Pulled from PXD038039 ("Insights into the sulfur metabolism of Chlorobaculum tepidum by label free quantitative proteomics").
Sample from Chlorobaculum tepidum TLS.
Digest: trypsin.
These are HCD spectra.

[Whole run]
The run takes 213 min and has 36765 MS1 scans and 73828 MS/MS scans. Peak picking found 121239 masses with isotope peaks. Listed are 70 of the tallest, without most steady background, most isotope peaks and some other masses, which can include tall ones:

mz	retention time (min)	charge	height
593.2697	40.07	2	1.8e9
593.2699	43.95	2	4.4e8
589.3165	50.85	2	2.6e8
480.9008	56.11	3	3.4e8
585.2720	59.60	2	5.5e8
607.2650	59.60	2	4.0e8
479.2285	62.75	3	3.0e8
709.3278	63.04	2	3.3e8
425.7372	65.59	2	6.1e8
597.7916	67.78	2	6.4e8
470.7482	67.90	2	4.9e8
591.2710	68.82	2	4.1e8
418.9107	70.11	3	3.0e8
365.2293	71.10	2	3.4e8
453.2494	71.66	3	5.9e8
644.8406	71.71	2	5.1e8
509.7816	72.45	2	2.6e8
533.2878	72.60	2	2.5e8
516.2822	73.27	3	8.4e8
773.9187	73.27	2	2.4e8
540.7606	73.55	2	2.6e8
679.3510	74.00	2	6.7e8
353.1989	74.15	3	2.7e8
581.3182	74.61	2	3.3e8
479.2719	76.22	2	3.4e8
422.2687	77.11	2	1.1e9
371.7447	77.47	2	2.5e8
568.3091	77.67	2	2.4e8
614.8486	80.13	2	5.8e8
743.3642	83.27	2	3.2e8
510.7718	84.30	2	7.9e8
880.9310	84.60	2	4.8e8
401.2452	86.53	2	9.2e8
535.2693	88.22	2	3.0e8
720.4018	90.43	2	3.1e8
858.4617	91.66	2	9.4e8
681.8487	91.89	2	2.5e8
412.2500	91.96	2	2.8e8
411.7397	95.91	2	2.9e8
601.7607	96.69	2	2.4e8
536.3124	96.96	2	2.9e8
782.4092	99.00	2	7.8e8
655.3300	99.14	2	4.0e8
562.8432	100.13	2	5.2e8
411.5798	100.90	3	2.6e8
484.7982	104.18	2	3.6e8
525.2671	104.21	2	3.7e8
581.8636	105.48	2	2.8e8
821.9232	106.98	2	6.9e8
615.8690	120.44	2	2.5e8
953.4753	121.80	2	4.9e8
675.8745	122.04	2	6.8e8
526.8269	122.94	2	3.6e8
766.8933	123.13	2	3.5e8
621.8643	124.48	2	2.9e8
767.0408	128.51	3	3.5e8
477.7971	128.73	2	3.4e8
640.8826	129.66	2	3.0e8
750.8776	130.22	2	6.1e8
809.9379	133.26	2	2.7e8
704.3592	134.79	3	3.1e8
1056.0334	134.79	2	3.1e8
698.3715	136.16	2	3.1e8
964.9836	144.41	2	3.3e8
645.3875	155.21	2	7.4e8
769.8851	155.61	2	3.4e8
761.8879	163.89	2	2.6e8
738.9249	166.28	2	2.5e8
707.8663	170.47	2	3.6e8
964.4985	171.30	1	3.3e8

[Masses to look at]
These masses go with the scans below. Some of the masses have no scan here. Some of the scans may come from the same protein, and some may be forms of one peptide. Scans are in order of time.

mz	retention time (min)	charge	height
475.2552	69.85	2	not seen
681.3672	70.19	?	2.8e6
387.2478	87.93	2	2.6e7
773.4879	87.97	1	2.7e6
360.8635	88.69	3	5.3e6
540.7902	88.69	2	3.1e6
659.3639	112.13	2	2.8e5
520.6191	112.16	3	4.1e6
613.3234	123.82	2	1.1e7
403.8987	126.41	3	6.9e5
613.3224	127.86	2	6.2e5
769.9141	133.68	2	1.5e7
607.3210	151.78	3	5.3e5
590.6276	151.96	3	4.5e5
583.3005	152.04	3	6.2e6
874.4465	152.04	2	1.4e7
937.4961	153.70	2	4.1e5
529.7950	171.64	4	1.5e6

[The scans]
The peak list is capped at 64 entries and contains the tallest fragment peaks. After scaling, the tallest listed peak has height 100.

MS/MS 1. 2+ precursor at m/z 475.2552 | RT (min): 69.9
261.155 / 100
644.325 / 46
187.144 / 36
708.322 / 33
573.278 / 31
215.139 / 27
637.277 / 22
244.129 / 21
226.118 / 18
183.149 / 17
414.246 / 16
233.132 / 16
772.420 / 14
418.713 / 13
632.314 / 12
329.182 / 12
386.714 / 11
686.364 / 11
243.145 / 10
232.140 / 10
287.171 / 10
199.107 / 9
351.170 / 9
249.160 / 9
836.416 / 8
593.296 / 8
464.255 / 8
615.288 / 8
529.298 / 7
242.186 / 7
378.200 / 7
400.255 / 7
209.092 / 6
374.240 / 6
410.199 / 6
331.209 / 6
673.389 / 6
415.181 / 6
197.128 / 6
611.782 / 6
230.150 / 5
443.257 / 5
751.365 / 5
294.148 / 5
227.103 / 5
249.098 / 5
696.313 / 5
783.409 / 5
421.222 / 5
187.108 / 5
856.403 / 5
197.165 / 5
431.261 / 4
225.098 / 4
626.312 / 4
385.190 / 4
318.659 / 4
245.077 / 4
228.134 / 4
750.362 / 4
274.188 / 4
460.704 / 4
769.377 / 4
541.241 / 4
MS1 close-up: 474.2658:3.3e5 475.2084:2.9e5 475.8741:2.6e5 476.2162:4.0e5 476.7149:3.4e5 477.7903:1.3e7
Top candidate: LKDELGM[Oxidation]K (highly likely)
Peak annotations:
644.325,y6-CH4SO+
708.322,y6+
772.420,y7-CH4SO+
418.713,y7++
386.714,y7-CH4SO++
287.171,y3-CH4SO+
351.170,y3+
836.416,y7+
593.296,y5+
464.255,y4+
529.298,y5-CH4SO+
242.186,b2+
400.255,y4-CH4SO+
410.199,y7-NH3++
230.150,y2-CH4SO+
443.257,precursor-CH4SO++
294.148,y2+

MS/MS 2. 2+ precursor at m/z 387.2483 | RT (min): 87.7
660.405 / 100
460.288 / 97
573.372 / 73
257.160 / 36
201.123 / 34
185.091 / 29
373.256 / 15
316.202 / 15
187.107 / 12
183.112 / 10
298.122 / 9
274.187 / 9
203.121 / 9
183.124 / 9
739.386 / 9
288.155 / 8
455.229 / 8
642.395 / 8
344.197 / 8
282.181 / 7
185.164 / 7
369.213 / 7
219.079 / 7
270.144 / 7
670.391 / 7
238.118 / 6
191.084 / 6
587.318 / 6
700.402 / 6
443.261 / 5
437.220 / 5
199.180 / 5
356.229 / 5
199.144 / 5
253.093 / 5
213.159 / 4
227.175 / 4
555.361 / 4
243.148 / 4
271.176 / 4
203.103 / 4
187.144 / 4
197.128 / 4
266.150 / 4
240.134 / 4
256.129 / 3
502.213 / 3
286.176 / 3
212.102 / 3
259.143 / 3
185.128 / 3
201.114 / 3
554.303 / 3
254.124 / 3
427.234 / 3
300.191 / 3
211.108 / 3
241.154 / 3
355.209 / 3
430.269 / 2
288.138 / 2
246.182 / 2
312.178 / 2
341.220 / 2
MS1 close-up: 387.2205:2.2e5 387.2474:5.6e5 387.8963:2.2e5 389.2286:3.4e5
Top candidate: LSISVVR (almost certain)
Peak annotations:
660.405,y6+
460.288,y4+
573.372,y5+
257.160,y2-NH3+
201.123,b2+
373.256,y3+
187.107,int SV
183.112,b2-H2O+
274.187,y2+
288.155,int SIS
642.395,y6-H2O+
282.181,int ISV-H2O
270.144,int SIS-H2O
443.261,y4-NH3+
356.229,y3-NH3+
199.144,int VV
555.361,y5-H2O+
286.176,int SVV
300.191,int ISV

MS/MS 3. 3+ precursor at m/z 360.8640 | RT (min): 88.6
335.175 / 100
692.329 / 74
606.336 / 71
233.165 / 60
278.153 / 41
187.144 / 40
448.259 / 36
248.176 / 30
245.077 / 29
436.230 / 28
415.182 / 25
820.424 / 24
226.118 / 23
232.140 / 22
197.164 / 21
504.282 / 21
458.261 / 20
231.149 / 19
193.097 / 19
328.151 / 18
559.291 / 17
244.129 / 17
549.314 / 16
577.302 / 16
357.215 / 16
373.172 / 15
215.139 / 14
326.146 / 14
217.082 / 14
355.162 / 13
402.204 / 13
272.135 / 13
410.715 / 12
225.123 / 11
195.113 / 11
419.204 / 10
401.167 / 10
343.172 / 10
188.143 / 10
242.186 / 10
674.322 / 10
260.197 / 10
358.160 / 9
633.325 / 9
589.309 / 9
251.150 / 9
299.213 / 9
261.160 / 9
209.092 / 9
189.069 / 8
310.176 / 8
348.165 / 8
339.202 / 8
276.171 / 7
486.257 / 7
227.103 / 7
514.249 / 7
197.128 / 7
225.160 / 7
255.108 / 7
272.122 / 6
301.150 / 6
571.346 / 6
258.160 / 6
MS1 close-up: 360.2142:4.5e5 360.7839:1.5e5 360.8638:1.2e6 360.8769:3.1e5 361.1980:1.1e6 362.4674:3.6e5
Top candidate: FLKDELGMK (almost certain)
Peak annotations:
335.175,y3+
692.329,y6+
233.165,a2+
278.153,y2+
448.259,y4+
245.077,int DE
415.182,int DELG
820.424,y7+
504.282,b4+
559.291,y5-H2O+
244.129,b4-NH3++
577.302,y5+
357.215,int LKD
373.172,int KDE
217.082,int DE-CO
355.162,int KDE-H2O
402.204,y7-NH3++
410.715,y7++
242.186,int LK
674.322,y6-H2O+
358.160,int DEL
633.325,b5+
261.160,b2+
189.069,int GM
486.257,int LKDE

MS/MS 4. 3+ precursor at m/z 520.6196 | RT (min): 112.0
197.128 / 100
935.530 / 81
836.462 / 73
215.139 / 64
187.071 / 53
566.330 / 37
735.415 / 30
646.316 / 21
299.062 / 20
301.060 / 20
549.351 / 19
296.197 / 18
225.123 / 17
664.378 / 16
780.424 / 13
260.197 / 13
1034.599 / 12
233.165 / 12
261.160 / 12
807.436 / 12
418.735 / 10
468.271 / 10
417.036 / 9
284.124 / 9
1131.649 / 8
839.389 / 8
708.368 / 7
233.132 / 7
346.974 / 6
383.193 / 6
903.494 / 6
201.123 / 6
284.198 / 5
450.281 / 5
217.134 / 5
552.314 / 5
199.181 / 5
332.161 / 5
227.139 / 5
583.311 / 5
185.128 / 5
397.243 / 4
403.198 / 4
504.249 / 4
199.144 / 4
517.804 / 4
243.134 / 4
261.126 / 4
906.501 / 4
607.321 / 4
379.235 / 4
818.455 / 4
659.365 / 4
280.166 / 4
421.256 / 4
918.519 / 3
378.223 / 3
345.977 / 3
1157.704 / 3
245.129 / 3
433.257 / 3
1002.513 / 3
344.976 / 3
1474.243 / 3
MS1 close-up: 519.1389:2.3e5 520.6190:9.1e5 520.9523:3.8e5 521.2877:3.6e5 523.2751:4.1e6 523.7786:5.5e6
Top candidate: EIGEPVVTADVFRK (almost certain)
Peak annotations:
197.128,int PV
935.530,y8+
836.462,y7+
215.139,a2+
187.071,int GE
566.330,y10++
735.415,y6+
549.351,y4+
296.197,int PVV
225.123,b2-H2O+
664.378,y5+
780.424,precursor++
1034.599,y9+
418.735,y7++
468.271,y8++
284.124,int GEP
1131.649,y10+
383.193,int GEPV
201.123,int VT
450.281,y3+
217.134,y3-NH3++
583.311,int PVVTAD
397.243,int PVVT
199.144,int VV
517.804,y9++
243.134,b2+
818.455,y7-H2O+
659.365,y12++
433.257,y3-NH3+

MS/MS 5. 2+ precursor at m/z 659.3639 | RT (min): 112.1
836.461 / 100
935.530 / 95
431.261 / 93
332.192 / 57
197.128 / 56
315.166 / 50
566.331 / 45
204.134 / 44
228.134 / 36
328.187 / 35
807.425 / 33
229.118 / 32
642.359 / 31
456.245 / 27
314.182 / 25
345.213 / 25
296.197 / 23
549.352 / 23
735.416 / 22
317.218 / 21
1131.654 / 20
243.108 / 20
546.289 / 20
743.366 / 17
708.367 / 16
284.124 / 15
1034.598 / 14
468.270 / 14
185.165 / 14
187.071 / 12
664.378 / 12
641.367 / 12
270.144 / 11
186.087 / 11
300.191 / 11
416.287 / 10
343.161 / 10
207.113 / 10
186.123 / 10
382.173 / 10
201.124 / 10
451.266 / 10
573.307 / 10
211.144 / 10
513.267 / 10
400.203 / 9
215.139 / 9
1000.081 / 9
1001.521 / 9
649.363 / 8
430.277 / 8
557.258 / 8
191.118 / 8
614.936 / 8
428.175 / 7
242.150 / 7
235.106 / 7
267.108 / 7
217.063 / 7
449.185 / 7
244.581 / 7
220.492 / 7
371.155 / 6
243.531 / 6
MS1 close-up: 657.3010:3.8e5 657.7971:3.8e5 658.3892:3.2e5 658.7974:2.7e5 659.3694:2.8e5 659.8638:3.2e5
Compared with scan 4, the neutral mass is about 242.12 Da lighter. The peaks in common include that scan's y5+, y6+, y7+, y8+, y8++, y9+, y10+ and y10++.
Top candidate: GEPVVTADVFRK (almost certain)
Peak annotations:
836.461,y7+
935.530,y8+
566.331,y10++
296.197,int PVV
549.352,y4+
735.416,y6+
1131.654,y10+
284.124,b3+
1034.598,y9+
468.270,y8++
187.071,b2+
664.378,y5+
300.191,int VVT

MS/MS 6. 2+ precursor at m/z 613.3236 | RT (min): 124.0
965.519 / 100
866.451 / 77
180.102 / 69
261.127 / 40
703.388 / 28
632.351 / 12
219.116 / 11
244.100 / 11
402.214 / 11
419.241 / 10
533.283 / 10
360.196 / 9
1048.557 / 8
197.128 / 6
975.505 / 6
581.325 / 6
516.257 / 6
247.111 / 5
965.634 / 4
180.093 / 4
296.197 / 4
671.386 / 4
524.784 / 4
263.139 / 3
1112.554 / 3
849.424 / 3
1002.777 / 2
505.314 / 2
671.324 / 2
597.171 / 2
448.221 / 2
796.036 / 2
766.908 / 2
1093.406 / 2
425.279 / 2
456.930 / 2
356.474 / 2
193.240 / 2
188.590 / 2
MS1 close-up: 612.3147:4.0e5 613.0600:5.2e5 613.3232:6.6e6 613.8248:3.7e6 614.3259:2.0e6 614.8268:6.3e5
Top candidate: IM[Oxidation]VYAVNPFR (almost certain)
Peak annotations:
965.519,y8+
866.451,y7+
261.127,b2+
703.388,y6+
632.351,y5+
219.116,int M[Oxidation]V-CO
402.214,y3-NH3+
419.241,y3+
533.283,y4+
360.196,b3+
1048.557,y9-CH4SO+
197.128,b2-CH4SO+
581.325,precursor-CH4SO++
516.257,y4-NH3+
247.111,int M[Oxidation]V
296.197,b3-CH4SO+
263.139,int VY
1112.554,y9+
849.424,y7-NH3+
448.221,int YAVN

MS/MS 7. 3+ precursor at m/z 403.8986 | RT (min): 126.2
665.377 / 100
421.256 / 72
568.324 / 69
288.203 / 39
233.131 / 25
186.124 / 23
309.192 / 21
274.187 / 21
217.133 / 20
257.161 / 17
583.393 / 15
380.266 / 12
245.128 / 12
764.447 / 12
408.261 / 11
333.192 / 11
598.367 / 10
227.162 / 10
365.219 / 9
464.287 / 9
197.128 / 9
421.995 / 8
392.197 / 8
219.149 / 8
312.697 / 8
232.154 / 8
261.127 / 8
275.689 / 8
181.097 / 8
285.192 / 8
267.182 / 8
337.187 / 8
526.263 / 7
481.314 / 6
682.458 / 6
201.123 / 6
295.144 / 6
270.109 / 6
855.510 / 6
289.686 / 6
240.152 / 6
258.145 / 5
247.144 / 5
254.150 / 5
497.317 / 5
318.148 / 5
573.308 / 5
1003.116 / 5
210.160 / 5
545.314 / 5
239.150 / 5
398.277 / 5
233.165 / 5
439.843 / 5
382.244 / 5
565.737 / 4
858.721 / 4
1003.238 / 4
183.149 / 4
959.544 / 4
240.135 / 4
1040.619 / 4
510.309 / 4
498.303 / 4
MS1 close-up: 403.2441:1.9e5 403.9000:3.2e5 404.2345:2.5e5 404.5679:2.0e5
Top candidate: M[Oxidation]LGKVPFFVR (almost certain)
Peak annotations:
665.377,y5+
421.256,y3+
568.324,y4+
233.131,a2+
186.124,int GK
274.187,y2+
217.133,int PF-CO
257.161,y2-NH3+
245.128,int PF
764.447,y6+
333.192,y5++
197.128,b2-CH4SO+
392.197,int PFF
219.149,int FV-CO
261.127,b2+
285.192,int GKV
481.314,b5-CH4SO+
295.144,int FF
247.144,int FV
254.150,b3-CH4SO+
318.148,b3+
545.314,b5+
398.277,int LGKV
382.244,b4-CH4SO+

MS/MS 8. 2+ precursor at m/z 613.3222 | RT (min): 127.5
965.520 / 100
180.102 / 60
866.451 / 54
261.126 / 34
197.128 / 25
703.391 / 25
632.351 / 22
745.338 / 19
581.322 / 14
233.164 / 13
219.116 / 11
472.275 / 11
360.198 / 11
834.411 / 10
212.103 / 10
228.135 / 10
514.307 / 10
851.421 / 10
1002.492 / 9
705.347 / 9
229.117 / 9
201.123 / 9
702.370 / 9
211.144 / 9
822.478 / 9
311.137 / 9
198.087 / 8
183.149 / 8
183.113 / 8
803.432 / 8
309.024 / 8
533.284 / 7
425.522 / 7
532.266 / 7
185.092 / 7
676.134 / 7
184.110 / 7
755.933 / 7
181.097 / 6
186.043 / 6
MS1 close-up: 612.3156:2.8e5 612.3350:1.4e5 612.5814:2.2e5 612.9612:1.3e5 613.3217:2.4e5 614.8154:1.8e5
The same precursor as scan 6, but 4 min later. The peaks in common include scan 6's b2+, b3+, y4+, y5+, y6+, y7+ and y8+.
Top candidate: IM[Oxidation]VYAVNPFR (almost certain)
Peak annotations:
965.520,y8+
866.451,y7+
261.126,b2+
197.128,b2-CH4SO+
703.391,y6+
632.351,y5+
581.322,precursor-CH4SO++
360.198,b3+
212.103,int NP
533.284,y4+
184.110,int NP-CO

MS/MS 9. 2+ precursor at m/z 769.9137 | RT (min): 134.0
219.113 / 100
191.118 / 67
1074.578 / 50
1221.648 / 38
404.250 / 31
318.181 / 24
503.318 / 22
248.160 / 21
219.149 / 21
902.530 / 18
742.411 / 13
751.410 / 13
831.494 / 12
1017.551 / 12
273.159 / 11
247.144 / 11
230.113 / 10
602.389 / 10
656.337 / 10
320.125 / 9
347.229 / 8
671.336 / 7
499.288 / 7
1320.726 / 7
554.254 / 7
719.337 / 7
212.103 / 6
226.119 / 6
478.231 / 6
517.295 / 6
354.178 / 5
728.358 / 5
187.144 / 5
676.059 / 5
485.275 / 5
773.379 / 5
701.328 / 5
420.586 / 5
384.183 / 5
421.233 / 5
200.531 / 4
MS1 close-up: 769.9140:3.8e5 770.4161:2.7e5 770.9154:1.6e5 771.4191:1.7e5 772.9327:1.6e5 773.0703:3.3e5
Top candidate: AFVFGDATQVVGVTK (almost certain)
Peak annotations:
219.113,b2+
191.118,a2+
1074.578,y11+
1221.648,y12+
404.250,y4+
318.181,b3+
503.318,y5+
248.160,y2+
219.149,int FV-CO
902.530,y9+
831.494,y8+
1017.551,y10+
247.144,int FV
230.113,int TQ
602.389,y6+
320.125,int FGD
347.229,y3+
1320.726,y13+
212.103,int TQ-H2O

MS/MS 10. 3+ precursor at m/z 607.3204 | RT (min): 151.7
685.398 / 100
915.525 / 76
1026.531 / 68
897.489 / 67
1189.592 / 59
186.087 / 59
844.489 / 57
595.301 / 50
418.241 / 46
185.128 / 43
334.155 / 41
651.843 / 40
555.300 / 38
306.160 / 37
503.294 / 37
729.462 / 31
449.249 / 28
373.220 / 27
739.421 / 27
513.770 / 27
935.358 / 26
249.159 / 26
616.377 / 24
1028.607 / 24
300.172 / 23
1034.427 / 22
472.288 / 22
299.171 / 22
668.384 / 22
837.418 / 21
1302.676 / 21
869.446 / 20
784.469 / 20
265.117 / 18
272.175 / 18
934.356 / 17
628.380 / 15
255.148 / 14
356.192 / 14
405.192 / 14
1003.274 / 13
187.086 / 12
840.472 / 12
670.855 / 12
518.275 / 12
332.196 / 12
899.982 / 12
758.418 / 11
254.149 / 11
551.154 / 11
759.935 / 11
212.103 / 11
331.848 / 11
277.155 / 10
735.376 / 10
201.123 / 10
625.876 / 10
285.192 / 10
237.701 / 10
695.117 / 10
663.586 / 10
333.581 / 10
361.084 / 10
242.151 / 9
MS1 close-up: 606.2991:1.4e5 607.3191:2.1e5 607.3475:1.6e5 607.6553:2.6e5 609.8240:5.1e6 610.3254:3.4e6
Top candidate: LAFWLYEGTALHGVSR (almost certain)
Peak annotations:
1026.531,y10+
897.489,y9+
1189.592,y11+
595.301,y11++
418.241,y4+
185.128,b2+
651.843,y12++
555.300,y5+
449.249,y9++
739.421,y7+
513.770,y10++
668.384,y6+
1302.676,y12+
405.192,int AFW
840.472,y8+
518.275,b4+
332.196,b3+

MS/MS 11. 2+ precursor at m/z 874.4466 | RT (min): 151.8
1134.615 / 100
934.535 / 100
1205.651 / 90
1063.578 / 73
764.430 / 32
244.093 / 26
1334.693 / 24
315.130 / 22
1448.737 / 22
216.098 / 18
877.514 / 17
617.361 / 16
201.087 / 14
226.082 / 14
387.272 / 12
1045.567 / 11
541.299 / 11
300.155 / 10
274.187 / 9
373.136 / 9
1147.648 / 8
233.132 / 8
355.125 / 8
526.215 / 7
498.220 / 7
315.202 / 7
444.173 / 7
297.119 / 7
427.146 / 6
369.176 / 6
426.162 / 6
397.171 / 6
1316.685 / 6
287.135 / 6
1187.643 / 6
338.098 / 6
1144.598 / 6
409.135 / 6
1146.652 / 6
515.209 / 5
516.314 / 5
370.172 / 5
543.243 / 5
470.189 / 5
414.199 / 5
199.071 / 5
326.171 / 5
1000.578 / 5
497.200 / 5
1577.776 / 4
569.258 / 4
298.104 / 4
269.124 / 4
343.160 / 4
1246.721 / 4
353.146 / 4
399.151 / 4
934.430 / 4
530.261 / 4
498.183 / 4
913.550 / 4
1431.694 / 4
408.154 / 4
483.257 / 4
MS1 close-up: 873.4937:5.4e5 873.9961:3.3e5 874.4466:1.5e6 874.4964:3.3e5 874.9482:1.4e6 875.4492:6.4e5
Top candidate: VAENEAAEGLFTELVR (almost certain)
Peak annotations:
1134.615,y10+
934.535,y8+
1205.651,y11+
1063.578,y9+
764.430,y6+
244.093,int EN
1334.693,y12+
315.130,int AEN
1448.737,y13+
216.098,int EN-CO
877.514,y7+
617.361,y5+
201.087,int AE
226.082,int EN-H2O
387.272,y3+
1045.567,y9-H2O+
300.155,b3+
274.187,y2+
373.136,int ENE
355.125,int ENE-H2O
526.215,b5-NH3+
444.173,int AENE
297.119,int AEN-H2O
397.171,b4-NH3+
1316.685,y12-H2O+
1187.643,y11-H2O+
516.314,y4+
543.243,b5+
414.199,b4+
1577.776,y14+

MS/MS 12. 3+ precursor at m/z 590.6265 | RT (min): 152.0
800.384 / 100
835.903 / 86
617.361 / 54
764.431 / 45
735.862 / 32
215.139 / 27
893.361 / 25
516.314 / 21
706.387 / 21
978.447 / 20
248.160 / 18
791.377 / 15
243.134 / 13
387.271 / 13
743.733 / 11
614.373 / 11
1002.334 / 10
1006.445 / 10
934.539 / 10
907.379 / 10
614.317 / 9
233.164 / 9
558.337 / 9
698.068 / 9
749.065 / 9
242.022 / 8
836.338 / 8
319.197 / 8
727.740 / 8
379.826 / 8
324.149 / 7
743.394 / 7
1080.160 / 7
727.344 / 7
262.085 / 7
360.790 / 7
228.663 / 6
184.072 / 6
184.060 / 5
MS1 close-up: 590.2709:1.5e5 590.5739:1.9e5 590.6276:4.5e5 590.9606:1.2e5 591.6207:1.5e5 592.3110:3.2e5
Against scan 11, this peptide measures about 21.98 Da heavier. The peaks in common include scan 11's y3+, y4+, y5+, y6+ and y8+.
Top candidate: VAENEAAEGLFTELVR plus a sodium ion in place of a proton (+21.982 Da), site not determined (highly likely)
Peak annotations:
800.384,y14++
835.903,y15++
617.361,y5+
764.431,y6+
735.862,y13++
215.139,int EL-CO
893.361,b9+
516.314,y4+
978.447,a10+
791.377,y14-H2O++
243.134,int EL
387.271,y3+
1006.445,b10+
934.539,y8+
614.317,y11++
836.338,b8+
727.344,y13-NH3++

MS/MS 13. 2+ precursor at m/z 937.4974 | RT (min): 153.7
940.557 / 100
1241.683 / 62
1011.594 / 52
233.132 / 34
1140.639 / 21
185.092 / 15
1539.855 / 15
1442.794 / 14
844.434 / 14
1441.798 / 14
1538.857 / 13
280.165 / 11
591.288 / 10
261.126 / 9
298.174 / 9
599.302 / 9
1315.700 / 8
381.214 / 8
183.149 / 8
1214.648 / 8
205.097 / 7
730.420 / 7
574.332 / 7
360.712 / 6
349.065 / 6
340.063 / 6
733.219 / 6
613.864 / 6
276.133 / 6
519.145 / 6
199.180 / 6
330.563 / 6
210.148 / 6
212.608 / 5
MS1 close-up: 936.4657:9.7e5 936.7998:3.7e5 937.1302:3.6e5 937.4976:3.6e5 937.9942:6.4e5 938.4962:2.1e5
Top candidate: FGMPSITEAPLGVNATLR (almost certain)
Peak annotations:
940.557,y9+
1241.683,y12+
1011.594,y10+
1140.639,y11+
185.092,int PS
1539.855,y15+ isotope
1442.794,y14+ isotope
1441.798,y14+
1538.857,y15+
280.165,int PSI-H2O
298.174,int PSI
599.302,int PSITEA
205.097,b2+
730.420,y7+
574.332,y5+

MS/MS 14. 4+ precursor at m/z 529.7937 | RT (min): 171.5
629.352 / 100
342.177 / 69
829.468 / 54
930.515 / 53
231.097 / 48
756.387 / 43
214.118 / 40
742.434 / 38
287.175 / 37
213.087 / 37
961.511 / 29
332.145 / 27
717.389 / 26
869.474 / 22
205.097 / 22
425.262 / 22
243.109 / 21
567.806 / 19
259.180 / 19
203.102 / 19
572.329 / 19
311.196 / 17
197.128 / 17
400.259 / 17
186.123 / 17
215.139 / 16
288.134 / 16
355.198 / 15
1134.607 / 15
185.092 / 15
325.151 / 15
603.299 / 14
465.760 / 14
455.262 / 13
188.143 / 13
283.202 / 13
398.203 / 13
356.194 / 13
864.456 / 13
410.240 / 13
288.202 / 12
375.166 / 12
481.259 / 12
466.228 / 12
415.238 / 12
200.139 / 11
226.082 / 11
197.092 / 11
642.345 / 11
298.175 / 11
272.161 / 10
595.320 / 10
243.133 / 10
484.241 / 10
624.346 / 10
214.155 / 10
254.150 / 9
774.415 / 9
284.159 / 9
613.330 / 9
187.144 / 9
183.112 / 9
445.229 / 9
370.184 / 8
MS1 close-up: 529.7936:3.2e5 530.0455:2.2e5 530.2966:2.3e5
Top candidate: TEKPSVNLLGFTSLGFHLR (almost certain)
Peak annotations:
629.352,y5+
829.468,y7+
930.515,y8+
231.097,b2+
756.387,b7+
214.118,int VN
742.434,y6+
213.087,b2-H2O+
869.474,b8+
205.097,int GF
425.262,y3+
567.806,y10++
203.102,a2+
572.329,y4+
186.123,int VN-CO
355.198,int EKP
1134.607,y10+
185.092,int PS
465.760,y8++
398.203,int PSVN
288.202,y2+
415.238,y7++
642.345,b6+
624.346,y11++
284.159,int PSV
370.184,b7-NH3++

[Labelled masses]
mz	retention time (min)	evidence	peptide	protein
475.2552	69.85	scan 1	LKDELGM[Oxidation]K	bchB
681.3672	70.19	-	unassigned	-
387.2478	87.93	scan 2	LSISVVR	bchB
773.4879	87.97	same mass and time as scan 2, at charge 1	LSISVVR	bchB
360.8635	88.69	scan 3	FLKDELGMK	bchB
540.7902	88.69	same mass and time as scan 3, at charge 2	FLKDELGMK	bchB
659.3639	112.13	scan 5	GEPVVTADVFRK	bchB
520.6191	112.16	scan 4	EIGEPVVTADVFRK	bchB
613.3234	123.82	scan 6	IM[Oxidation]VYAVNPFR	bchB
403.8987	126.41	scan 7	M[Oxidation]LGKVPFFVR	bchB
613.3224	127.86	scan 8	IM[Oxidation]VYAVNPFR	bchB
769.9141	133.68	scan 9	AFVFGDATQVVGVTK	bchB
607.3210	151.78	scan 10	LAFWLYEGTALHGVSR	bchB
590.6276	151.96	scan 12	VAENEAAEGLFTELVR and a sodium ion in place of a proton (+21.982 Da), position not fixed by the fragments	bchB
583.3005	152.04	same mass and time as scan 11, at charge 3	VAENEAAEGLFTELVR	bchB
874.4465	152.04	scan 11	VAENEAAEGLFTELVR	bchB
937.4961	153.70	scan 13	FGMPSITEAPLGVNATLR	bchB
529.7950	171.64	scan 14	TEKPSVNLLGFTSLGFHLR	bchB

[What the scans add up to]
- Scans 1, 2, 3, 4, 5, 6, 7, 8, 9, 10, 11, 12, 13 and 14: 12 peptides of Light-independent protochlorophyllide reductase subunit B (bchB, Q9F715). These scans cover residues 3-18, 55-61, 117-142, 151-169, 227-244, 301-324, 495-504 and 517-530 of its 537 residues.